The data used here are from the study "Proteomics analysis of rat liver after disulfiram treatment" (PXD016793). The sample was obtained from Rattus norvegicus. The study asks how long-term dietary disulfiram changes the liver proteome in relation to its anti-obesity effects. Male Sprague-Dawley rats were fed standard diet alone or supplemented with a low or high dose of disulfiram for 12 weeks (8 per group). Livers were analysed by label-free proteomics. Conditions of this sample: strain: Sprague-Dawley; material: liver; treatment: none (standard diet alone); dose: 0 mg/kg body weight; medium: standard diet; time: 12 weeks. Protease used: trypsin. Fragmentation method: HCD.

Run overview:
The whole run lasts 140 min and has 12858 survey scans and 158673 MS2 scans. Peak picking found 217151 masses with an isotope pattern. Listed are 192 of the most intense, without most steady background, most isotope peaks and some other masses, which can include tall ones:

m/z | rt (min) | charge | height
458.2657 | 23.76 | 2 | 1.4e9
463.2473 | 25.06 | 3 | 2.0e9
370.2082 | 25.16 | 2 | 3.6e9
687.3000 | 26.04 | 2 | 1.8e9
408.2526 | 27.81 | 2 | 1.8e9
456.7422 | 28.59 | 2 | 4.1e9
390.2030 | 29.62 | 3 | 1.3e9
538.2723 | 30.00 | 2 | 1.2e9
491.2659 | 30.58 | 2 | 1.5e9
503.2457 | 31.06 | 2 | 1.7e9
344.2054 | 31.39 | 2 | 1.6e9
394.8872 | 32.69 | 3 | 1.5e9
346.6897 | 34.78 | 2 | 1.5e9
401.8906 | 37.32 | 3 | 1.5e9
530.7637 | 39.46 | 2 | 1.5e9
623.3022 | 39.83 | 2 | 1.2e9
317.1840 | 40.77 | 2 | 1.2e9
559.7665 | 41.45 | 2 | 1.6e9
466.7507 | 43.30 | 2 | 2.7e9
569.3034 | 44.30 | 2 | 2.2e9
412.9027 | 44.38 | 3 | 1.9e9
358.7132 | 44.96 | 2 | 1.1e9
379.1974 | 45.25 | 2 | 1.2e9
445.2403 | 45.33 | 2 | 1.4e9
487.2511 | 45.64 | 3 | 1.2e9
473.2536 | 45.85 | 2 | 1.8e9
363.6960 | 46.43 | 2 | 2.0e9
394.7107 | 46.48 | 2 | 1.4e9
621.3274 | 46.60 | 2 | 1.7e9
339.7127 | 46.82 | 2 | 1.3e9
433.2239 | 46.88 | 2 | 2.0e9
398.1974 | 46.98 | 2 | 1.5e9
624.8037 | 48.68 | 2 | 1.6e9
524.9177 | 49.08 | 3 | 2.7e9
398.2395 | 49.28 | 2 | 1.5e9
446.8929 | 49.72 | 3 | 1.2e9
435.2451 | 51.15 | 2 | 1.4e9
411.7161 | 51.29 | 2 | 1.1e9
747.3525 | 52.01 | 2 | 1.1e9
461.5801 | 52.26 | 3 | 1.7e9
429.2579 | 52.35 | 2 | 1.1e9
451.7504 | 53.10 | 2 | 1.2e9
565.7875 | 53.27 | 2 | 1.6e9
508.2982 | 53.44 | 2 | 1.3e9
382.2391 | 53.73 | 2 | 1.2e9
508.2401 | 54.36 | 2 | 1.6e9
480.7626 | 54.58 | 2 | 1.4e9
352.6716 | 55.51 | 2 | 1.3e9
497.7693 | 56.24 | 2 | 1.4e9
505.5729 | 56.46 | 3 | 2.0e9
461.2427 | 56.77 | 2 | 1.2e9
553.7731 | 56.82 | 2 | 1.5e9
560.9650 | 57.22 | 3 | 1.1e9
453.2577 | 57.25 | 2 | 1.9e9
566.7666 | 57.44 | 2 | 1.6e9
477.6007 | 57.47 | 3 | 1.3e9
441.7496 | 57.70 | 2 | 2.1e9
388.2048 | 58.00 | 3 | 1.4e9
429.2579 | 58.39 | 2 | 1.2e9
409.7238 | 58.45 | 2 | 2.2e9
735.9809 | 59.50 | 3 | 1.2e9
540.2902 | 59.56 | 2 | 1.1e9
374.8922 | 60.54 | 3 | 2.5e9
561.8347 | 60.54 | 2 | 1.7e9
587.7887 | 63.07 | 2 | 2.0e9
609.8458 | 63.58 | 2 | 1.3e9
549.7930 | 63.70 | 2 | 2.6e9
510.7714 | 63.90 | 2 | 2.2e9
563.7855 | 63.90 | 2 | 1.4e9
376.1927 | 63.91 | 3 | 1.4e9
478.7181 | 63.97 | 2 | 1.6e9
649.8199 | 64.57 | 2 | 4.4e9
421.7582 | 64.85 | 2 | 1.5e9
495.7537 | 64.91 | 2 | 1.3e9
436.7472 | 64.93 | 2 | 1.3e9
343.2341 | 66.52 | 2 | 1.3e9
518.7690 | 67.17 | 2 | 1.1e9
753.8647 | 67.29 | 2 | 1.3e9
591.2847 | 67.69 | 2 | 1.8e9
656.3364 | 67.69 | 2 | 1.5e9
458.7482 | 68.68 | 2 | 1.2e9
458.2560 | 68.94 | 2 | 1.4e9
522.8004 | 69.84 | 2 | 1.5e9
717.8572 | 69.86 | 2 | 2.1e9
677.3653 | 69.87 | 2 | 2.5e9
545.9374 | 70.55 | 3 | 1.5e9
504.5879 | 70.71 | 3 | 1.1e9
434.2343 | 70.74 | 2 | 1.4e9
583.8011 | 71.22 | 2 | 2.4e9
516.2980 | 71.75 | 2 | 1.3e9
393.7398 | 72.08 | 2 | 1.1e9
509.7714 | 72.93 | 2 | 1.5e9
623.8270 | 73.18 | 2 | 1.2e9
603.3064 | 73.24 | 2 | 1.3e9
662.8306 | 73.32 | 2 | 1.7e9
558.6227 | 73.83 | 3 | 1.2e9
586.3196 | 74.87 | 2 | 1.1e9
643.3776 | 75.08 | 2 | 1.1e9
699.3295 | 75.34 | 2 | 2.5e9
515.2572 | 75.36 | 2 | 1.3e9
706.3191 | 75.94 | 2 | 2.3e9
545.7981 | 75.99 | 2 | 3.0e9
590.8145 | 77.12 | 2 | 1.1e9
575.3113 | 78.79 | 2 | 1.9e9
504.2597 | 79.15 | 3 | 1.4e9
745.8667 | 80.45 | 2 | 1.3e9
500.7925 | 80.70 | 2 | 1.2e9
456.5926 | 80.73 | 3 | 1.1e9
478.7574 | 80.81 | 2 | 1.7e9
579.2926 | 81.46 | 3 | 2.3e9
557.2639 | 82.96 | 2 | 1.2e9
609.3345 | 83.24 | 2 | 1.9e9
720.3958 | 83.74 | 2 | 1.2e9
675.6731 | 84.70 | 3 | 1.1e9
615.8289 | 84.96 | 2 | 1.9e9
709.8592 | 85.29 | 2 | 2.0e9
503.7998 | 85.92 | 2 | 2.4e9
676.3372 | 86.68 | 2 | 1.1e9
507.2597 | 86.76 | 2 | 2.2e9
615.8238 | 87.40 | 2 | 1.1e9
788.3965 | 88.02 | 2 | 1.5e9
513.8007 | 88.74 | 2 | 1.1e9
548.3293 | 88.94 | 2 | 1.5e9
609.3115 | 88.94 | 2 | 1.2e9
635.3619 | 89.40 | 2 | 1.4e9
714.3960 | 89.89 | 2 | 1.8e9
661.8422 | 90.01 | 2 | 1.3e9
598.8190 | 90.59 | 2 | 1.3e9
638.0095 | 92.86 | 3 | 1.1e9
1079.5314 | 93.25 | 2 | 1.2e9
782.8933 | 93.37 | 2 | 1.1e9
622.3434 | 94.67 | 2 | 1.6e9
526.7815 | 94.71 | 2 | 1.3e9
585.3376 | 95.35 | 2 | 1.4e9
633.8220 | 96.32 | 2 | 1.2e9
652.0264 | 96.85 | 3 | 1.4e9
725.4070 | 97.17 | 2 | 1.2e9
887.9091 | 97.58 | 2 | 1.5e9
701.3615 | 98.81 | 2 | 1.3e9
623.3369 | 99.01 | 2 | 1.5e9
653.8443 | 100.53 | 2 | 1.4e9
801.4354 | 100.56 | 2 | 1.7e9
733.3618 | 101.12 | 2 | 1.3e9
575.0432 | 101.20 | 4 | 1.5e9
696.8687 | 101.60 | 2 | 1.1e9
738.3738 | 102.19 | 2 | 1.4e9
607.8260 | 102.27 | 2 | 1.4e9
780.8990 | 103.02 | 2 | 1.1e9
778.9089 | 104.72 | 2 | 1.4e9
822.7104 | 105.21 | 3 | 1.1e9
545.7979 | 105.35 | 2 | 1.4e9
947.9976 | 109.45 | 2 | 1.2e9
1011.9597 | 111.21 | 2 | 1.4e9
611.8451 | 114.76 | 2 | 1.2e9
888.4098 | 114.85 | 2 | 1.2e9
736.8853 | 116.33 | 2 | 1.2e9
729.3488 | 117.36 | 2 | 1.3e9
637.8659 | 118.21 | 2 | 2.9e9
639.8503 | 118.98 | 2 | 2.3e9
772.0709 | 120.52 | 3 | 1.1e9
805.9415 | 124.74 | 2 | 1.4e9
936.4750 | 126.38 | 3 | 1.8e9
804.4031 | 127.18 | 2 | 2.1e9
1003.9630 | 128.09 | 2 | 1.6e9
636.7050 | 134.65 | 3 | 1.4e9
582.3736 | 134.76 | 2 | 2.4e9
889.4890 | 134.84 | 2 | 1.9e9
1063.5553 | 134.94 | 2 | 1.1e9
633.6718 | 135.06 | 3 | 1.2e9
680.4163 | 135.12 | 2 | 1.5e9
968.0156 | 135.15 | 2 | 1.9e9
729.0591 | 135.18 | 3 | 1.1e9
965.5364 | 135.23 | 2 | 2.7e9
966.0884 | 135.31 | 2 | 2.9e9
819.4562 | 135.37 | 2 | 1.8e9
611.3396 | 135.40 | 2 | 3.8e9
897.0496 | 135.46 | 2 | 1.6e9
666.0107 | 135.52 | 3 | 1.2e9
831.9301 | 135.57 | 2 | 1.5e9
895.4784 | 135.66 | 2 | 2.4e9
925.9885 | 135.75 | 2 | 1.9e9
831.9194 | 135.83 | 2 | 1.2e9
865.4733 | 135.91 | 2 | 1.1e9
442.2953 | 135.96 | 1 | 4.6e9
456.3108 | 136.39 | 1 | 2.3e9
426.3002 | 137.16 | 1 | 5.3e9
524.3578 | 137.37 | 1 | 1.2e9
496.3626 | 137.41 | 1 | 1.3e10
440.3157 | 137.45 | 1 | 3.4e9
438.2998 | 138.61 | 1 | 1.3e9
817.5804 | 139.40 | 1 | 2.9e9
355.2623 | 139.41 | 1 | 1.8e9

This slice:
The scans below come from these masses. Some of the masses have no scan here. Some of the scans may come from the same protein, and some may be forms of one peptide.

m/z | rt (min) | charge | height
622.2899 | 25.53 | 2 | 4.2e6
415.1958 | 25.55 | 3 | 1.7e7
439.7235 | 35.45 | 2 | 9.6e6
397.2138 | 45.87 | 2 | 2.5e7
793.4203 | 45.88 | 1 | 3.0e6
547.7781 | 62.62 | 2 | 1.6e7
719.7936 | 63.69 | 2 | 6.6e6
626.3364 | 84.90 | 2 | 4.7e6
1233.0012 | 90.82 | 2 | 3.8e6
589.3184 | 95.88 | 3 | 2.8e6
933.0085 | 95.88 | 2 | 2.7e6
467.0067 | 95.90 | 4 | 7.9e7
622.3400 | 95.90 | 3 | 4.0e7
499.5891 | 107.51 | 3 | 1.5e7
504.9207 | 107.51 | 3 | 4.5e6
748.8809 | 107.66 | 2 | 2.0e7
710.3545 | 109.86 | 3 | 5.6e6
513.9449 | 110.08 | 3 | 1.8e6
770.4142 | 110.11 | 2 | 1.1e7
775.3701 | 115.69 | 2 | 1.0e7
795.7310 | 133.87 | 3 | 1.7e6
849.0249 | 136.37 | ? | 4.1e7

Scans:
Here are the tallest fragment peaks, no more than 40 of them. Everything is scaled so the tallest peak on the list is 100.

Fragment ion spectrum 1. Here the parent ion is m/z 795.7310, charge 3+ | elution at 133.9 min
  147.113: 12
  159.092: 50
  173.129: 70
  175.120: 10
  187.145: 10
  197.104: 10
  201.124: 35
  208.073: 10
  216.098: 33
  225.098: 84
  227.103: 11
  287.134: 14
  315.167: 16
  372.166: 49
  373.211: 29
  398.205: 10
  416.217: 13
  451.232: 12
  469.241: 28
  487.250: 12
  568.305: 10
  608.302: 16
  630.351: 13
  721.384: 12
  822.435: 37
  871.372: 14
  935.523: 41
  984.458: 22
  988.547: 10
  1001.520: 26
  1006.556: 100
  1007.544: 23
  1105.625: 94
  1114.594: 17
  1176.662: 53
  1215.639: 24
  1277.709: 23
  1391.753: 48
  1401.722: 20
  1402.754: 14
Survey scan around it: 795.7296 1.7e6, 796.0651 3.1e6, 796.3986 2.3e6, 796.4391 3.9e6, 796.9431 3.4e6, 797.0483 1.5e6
Candidate: SHFPESWLWTIEELKEPEK
Conf.: very strong
From: Complement C3 (C3, P01026)
Peak identities:
mz,ion
147.11,y1
159.09,imm(W)
197.10,a2
225.10,b2
372.17,b3
373.21,y3
630.35,y5
871.37,b7
984.46,b8
1001.52,y8
1114.59,y9
1215.64,y10
1401.72,y11

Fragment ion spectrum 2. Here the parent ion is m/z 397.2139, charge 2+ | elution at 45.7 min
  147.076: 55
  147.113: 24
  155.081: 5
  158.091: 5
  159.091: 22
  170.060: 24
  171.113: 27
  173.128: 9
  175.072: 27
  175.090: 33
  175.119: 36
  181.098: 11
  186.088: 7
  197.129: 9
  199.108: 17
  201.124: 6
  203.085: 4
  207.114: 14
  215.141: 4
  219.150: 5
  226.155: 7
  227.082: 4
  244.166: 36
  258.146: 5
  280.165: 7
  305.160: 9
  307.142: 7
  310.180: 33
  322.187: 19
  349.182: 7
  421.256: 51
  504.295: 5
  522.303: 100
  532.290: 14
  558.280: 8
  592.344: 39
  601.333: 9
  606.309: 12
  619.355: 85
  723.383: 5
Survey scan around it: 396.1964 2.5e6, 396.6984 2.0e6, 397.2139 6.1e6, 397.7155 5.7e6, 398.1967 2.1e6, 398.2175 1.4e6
Candidate: SSPTVFR
Conf.: very strong
From: Complement C3 (C3, P01026)
Peak identities:
mz,ion
147.08,a2
158.09,y1-NH3
171.11,internal-PT-CO
173.13,internal-TV-CO
175.07,b2
175.12,y1
181.10,internal-PT-H2O
199.11,internal-PT
201.12,internal-TV
305.16,y2-NH3
310.18,y5++
322.19,y2
421.26,y3
504.30,y4-H2O
522.30,y4
619.36,y5

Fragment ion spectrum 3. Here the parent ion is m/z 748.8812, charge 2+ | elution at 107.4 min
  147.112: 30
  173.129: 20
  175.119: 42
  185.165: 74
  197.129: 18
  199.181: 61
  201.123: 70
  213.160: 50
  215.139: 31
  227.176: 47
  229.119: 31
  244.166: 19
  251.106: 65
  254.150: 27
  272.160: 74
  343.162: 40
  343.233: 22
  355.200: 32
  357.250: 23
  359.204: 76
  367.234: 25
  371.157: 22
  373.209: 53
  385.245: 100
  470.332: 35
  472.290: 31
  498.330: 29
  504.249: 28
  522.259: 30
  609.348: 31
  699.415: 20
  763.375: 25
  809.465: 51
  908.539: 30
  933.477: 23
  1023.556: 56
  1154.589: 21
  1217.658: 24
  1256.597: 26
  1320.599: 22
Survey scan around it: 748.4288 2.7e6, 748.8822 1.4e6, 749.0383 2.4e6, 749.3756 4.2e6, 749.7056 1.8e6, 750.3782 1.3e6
Candidate: DLNMDVSLHLPSR
Conf.: very strong
From: Complement C3 (C3, P01026)
Peak identities:
mz,ion
175.12,y1
201.12,a2
229.12,b2
343.16,b3
359.20,y3
472.29,y4
609.35,y5
809.47,y7
908.54,y8
1023.56,y9
1154.59,y10

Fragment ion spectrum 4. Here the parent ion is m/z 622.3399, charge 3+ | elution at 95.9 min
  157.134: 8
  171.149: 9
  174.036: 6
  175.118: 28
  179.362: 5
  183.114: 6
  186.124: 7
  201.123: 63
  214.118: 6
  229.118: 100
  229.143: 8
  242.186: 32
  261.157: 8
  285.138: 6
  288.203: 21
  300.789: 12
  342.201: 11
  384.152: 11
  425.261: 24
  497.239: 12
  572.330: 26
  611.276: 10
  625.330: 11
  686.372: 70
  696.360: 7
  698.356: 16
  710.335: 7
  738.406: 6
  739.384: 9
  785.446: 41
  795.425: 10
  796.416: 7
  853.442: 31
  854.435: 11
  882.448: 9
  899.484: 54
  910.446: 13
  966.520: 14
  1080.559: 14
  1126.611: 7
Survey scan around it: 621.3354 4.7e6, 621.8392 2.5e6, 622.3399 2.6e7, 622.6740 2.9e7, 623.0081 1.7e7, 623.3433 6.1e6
Candidate: VELKPGDNLNVNFHLR
Conf.: very strong
From: Complement C3 (C3, P01026)
Peak identities:
mz,ion
175.12,y1
186.12,internal-NV-CO
201.12,a2
214.12,internal-NV
229.12,b2
242.19,internal-LK
288.20,y2
342.20,b3
384.15,internal-PGDN
425.26,y3
497.24,internal-PGDNL
572.33,y4
611.28,internal-PGDNLN
686.37,y5
698.36,y12++
785.45,y6
853.44,b8
882.45,y7-NH3
899.48,y7
966.52,b9
1080.56,b10
1126.61,y9

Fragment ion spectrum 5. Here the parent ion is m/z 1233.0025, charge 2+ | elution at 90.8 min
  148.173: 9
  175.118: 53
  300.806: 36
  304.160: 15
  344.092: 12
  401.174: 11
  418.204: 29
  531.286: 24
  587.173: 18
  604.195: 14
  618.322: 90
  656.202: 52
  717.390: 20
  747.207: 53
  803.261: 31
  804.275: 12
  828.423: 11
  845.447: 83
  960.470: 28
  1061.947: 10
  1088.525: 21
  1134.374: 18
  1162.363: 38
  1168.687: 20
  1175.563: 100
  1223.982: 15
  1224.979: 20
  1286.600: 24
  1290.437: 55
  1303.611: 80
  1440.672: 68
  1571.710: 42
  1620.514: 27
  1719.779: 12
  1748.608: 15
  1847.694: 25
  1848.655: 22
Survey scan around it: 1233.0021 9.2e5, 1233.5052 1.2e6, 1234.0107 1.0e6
Candidate: C[Pyro-carbamidomethyl]AEENC[Carbamidomethyl]FMHQSQDQVSLNER
Conf.: moderate
From: Complement C3 (C3, P01026), if the peptide is right
Peak identities:
mz,ion
175.12,y1
304.16,y2
344.09,b3
401.17,y3-NH3
418.20,y3
531.29,y4
587.17,b5
618.32,y5
717.39,y6
747.21,b6
828.42,y7-NH3
845.45,y7
960.47,y8
1088.53,y9
1134.37,a9
1162.36,b9
1175.56,y10
1223.98,precursor-H2O++
1286.60,y11-NH3
1290.44,b10
1303.61,y11
1440.67,y12
1571.71,y13
1748.61,b14
1847.69,b15

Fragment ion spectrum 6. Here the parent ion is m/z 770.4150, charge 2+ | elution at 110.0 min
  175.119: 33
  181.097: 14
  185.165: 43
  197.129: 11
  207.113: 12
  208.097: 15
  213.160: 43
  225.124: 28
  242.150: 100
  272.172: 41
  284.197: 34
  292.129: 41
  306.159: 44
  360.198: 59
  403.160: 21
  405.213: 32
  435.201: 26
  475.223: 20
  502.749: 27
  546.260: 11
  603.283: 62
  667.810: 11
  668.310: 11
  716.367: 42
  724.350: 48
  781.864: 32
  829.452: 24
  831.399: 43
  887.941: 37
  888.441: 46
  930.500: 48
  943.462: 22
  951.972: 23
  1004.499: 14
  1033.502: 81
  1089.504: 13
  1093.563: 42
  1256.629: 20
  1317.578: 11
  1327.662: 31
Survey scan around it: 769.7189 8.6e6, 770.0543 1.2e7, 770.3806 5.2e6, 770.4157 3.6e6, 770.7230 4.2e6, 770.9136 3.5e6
Candidate: LVAYYTLIGAN[Deamidated]GQR
Conf.: very strong
From: Complement C3 (C3, P01026)
Peak identities:
mz,ion
175.12,y1
185.17,a2
213.16,b2
242.15,internal-IGA
284.20,b3
360.20,y3
475.22,y4
546.26,y5
603.28,y6
716.37,y7
829.45,y8
930.50,y9
1093.56,y10
1256.63,y11
1327.66,y12

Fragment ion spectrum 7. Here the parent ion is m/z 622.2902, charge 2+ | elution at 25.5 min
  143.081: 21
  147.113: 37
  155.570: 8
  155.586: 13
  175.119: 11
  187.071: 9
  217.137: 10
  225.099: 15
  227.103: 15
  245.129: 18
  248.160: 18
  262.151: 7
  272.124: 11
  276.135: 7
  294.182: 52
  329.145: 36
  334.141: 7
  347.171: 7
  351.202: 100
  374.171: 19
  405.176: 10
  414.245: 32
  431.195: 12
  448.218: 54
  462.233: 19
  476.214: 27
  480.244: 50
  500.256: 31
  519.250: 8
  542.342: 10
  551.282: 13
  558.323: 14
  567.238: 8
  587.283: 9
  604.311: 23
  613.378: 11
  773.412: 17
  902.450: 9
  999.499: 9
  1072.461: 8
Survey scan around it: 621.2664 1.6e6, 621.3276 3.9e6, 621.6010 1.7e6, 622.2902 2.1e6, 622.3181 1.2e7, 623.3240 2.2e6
Candidate: EDPEC[Carbamidomethyl]AKPAAR
Conf.: very strong
From: Complement C3 (C3, P01026)
Peak identities:
mz,ion
175.12,y1
414.25,y4
500.26,y9++
542.34,y5
613.38,y6
773.41,y7
902.45,y8
999.50,y9

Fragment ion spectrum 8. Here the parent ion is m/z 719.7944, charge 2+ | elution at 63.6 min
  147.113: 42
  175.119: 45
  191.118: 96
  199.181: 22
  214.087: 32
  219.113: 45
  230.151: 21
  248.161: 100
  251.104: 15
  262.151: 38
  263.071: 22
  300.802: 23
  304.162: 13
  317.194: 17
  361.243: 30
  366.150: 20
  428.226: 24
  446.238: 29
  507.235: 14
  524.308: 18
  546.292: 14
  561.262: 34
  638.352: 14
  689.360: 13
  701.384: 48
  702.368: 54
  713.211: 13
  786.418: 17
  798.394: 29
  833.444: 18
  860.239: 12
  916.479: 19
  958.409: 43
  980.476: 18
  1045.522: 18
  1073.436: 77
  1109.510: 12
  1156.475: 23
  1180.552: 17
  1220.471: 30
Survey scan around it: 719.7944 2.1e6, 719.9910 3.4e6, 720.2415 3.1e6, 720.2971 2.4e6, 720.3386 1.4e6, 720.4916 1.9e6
Candidate: AFM[Oxidation]DC[Carbamidomethyl]C[Carbamidomethyl]NYITK
Conf.: very strong
From: Complement C3 (C3, P01026)
Peak identities:
mz,ion
147.11,y1
191.12,a2
219.11,b2
230.15,y2-H2O
248.16,y2
263.07,internal-M[Oxidation]D
361.24,y3
366.15,b3
524.31,y4
638.35,y5
798.39,y6
958.41,y7
1073.44,y8
1156.48,y9-CH4SO
1220.47,y9
Likely interfering peptide: TGTAEM[Oxidation]SSILEER, charge 2, m/z 720.34; its peaks: y1 175.12, y2 304.16, y4 546.29, y8 980.48, y9 1109.51, y10 1180.55

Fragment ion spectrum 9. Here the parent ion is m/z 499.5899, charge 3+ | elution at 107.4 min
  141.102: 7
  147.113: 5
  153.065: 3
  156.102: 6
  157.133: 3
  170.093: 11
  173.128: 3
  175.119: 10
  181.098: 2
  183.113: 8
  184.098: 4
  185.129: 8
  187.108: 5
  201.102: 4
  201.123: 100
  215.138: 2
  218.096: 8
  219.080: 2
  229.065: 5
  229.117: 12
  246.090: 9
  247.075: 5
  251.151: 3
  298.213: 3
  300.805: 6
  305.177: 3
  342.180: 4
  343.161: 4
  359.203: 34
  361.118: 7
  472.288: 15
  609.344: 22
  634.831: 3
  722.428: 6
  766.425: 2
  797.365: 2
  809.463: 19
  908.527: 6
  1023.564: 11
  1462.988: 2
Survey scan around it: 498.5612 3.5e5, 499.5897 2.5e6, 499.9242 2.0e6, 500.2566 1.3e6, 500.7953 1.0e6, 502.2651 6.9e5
Same neutral mass as scan 3, at another charge and at about the same time. Shared peaks include scan 3's b3, y1, y3, y4, y5, y7, y8 and y9.
Candidate: DLNMDVSLHLPSR
Conf.: very strong
From: Complement C3 (C3, P01026)
Peak identities:
mz,ion
175.12,y1
187.11,internal-VS
201.12,a2
218.10,internal-NM-CO
219.08,internal-MD-CO
229.12,b2
246.09,internal-NM
247.08,internal-MD
251.15,internal-LH
305.18,y5++
342.18,y3-NH3
343.16,b3
359.20,y3
361.12,internal-NMD
472.29,y4
609.34,y5
634.83,y11++
722.43,y6
809.46,y7
908.53,y8
1023.56,y9

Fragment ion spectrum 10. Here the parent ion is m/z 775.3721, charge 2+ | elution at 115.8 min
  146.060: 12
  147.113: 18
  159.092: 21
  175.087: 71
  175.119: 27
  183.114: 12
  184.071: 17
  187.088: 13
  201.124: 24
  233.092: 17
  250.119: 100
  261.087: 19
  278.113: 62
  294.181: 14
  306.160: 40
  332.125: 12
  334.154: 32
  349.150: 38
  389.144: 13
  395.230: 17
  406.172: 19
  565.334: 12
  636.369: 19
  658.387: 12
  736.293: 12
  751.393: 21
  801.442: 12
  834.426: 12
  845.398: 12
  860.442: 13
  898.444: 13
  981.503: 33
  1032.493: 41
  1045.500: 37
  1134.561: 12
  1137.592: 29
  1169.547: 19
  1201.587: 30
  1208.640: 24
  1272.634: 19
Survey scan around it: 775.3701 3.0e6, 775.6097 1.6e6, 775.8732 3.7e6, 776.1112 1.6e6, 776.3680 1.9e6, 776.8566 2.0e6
Candidate: NYAGVFM[Oxidation]DAGLTFK
Conf.: very strong
From: Complement C3 (C3, P01026)
Peak identities:
mz,ion
147.11,y1
250.12,a2
261.09,b2-NH3
278.11,b2
294.18,y2
332.13,b3-NH3
349.15,b3
389.14,b4-NH3
395.23,y3
406.17,b4
565.33,y5
636.37,y6
751.39,y7
981.50,y9-CH4SO
1045.50,y9
1137.59,y11-CH4SO
1201.59,y11
1272.63,y12

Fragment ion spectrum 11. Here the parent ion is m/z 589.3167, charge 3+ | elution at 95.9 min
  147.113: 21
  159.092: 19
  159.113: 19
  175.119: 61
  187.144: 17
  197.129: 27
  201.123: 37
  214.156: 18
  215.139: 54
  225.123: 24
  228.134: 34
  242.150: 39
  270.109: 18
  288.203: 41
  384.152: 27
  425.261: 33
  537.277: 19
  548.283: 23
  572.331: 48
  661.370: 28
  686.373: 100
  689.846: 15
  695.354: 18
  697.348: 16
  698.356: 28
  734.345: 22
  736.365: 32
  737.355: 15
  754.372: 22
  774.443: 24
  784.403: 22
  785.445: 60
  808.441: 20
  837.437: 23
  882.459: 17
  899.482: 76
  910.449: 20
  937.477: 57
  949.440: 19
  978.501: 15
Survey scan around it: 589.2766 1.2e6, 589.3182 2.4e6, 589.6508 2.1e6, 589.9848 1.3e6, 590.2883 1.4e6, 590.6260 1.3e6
Relative to scan 4, the neutral mass is about 99.07 Da lighter. The two peak together, so the shorter may have broken off the longer in the ion source. Recurring here: that scan's y1, y2, y3, y4, y5, y6, y7 and y12++. Shifted by that mass: scan 4's b8 to 754.37 (b7 here).
Candidate: ELKPGDNLNVNFHLR
Conf.: very strong
From: Complement C3 (C3, P01026)
Peak identities:
mz,ion
175.12,y1
215.14,a2
225.12,b2-H2O
228.13,internal-NL
270.11,internal-PGD
288.20,y2
384.15,internal-PGDN
425.26,y3
572.33,y4
686.37,y5
689.85,y12-NH3++
698.36,y12++
736.37,b7-H2O
754.37,b7
785.45,y6
882.46,y7-NH3
899.48,y7

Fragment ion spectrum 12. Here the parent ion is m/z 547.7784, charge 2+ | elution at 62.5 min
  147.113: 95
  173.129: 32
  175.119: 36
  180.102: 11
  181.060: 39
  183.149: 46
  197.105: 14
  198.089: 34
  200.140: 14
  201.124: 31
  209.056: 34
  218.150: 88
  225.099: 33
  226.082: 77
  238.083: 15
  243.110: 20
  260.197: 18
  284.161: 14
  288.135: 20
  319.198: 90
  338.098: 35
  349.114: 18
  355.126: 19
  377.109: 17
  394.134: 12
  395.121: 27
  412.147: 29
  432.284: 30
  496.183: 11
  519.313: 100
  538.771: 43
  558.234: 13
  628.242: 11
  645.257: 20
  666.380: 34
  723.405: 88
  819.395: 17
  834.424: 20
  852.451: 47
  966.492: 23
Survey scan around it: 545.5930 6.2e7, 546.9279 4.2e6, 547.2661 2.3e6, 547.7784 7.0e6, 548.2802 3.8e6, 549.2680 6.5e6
Candidate: QNEGFSLTAK
Conf.: very strong
From: Complement C3 (C3, P01026)
Peak identities:
mz,ion
147.11,y1
200.14,y2-H2O
201.12,y2-NH3
218.15,y2
225.10,b2-H2O
226.08,b2-NH3
243.11,b2
319.20,y3
355.13,b3-NH3
412.15,b4-NH3
432.28,y4
519.31,y5
538.77,precursor-H2O++
558.23,b5-H2O
645.26,b6-H2O
666.38,y6
723.41,y7
852.45,y8
966.49,y9

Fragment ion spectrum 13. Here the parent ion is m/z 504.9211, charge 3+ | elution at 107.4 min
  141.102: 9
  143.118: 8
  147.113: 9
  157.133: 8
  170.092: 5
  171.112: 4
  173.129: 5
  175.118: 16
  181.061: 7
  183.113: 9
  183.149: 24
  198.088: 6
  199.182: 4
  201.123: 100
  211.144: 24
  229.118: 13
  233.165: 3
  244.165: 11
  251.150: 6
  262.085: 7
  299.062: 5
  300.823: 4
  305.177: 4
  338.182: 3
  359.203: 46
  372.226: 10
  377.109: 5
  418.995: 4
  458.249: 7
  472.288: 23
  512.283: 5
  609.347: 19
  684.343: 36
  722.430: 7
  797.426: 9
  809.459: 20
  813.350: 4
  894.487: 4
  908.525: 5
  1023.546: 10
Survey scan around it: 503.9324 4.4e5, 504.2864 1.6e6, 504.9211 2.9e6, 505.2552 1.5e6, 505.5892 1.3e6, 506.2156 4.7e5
Compared with scan 9, the neutral mass is about 15.99 Da heavier. Recurring here: scan 9's y3, y4, y5, y5++, y6, y7, y8 and y9.
Candidate: DLNM[Oxidation]DVSLHLPSR
Conf.: very strong
From: Complement C3 (C3, P01026)
Peak identities:
mz,ion
175.12,y1
201.12,a2
229.12,b2
251.15,internal-LH
262.09,internal-NM[Oxidation]
305.18,y5++
338.18,internal-SLH
359.20,y3
377.11,internal-NM[Oxidation]D
472.29,y4
512.28,y9++
609.35,y5
722.43,y6
809.46,y7
908.53,y8
1023.55,y9
Likely interfering peptide: LPLPEPWR, charge 2, m/z 504.29; its peaks: b2 211.14, y3 458.25, y5 684.34, y6 797.43, y7 894.49

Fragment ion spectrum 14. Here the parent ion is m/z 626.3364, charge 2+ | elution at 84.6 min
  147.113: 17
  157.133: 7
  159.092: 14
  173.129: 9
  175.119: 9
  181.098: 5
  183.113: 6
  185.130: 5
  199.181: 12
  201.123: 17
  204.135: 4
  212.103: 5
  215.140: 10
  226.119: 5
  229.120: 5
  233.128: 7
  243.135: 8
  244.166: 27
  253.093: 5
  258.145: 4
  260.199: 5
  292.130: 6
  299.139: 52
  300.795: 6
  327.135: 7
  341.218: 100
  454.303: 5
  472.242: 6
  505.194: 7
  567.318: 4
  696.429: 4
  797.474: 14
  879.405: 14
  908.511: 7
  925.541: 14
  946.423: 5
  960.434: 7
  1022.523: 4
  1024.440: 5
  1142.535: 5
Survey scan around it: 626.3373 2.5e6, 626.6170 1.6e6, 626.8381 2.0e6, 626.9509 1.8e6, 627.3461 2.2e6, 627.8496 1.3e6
Candidate: YYQTIEIPPK
Conf.: very strong
From: Complement C3 (C3, P01026)
Peak identities:
mz,ion
147.11,y1
215.14,internal-TI
243.14,internal-IE
244.17,y2
292.13,internal-YQ
299.14,a2
327.14,b2
341.22,y3
454.30,y4
472.24,internal-QTIE
696.43,y6
797.47,y7
908.51,y8-NH3
925.54,y8

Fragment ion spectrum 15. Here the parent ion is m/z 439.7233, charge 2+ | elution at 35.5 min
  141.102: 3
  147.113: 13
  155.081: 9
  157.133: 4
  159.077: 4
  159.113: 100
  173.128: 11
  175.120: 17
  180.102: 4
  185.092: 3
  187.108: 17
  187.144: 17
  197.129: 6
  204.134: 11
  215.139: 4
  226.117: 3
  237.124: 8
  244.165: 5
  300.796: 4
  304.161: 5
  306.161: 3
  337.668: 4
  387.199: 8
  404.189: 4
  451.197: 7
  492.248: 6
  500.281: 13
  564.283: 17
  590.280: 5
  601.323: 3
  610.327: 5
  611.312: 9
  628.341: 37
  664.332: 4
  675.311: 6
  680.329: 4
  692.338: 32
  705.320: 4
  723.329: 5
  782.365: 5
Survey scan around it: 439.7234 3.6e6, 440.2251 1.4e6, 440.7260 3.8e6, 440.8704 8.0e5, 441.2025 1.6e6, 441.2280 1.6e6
Candidate: SVQLM[Oxidation]ER
Conf.: very strong
From: Complement C3 (C3, P01026)
Peak identities:
mz,ion
159.11,a2
175.12,y1
187.11,b2
304.16,y2
337.67,y5-H2O++
387.20,y6-H2O++
451.20,y3
500.28,y4-CH4SO
564.28,y4
628.34,y5-CH4SO
675.31,y5-NH3
692.34,y5

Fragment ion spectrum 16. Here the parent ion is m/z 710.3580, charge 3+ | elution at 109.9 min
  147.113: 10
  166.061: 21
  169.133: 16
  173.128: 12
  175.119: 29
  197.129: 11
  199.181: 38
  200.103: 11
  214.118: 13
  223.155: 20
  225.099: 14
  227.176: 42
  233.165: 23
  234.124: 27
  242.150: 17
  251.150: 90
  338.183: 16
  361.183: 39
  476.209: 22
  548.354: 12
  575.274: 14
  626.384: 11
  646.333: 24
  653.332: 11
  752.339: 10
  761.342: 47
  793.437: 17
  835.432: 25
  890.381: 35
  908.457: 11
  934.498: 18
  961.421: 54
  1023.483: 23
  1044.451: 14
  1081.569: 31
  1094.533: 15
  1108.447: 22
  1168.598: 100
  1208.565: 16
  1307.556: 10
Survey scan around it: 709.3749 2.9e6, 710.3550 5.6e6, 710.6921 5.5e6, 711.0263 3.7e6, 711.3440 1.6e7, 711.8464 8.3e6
Candidate: ILLQGTPVAQM[Oxidation]AEDAVDGER
Conf.: very strong
From: Complement C3 (C3, P01026)
Peak identities:
mz,ion
175.12,y1
199.18,a2
227.18,b2
361.18,y3
476.21,y4
575.27,y5
626.38,b6
752.34,y14++
761.34,y7
890.38,y8
961.42,y9
1044.45,y10-CH4SO
1108.45,y10
1307.56,y12
Likely interfering peptide: LHSFVGDDIFLR, charge 2, m/z 709.88; its peaks: b2 251.15, b3 338.18, y4 548.35, y7 835.43, y8 934.50, y9 1081.57, y10 1168.60

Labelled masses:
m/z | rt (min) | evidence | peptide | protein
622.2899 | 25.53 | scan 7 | EDPEC[Carbamidomethyl]AKPAAR | C3
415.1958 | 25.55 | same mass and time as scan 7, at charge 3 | EDPEC[Carbamidomethyl]AKPAAR | C3
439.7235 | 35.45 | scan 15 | SVQLM[Oxidation]ER | C3
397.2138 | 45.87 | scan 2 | SSPTVFR | C3
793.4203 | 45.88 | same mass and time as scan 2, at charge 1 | SSPTVFR | C3
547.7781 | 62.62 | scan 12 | QNEGFSLTAK | C3
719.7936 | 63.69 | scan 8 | AFM[Oxidation]DC[Carbamidomethyl]C[Carbamidomethyl]NYITK | C3
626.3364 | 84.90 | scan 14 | YYQTIEIPPK | C3
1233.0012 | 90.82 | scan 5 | C[Pyro-carbamidomethyl]AEENC[Carbamidomethyl]FMHQSQDQVSLNER (uncertain) | C3, if the peptide is right
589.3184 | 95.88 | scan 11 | ELKPGDNLNVNFHLR | C3
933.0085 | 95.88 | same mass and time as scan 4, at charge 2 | VELKPGDNLNVNFHLR | C3
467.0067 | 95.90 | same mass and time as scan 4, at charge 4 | VELKPGDNLNVNFHLR | C3
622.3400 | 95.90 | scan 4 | VELKPGDNLNVNFHLR | C3
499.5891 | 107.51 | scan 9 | DLNMDVSLHLPSR | C3
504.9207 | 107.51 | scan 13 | DLNM[Oxidation]DVSLHLPSR | C3
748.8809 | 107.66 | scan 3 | DLNMDVSLHLPSR | C3
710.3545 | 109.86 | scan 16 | ILLQGTPVAQM[Oxidation]AEDAVDGER | C3
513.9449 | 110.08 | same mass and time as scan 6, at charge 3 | LVAYYTLIGAN[Deamidated]GQR | C3
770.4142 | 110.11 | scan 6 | LVAYYTLIGAN[Deamidated]GQR | C3
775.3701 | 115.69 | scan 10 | NYAGVFM[Oxidation]DAGLTFK | C3
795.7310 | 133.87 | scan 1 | SHFPESWLWTIEELKEPEK | C3
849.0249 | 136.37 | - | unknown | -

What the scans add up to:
- Scans 1, 2, 3, 4, 6, 7, 8, 9, 10, 11, 12, 13, 14, 15 and 16: 13 peptides of Complement C3 (C3, P01026). These scans cover residues 462-477, 530-543, 633-646, 657-667, 671-677, 723-733, 765-783, 882-891, 980-999, 1291-1310 and 1326-1335 of its 1663 residues. Scan 5 may belong here too.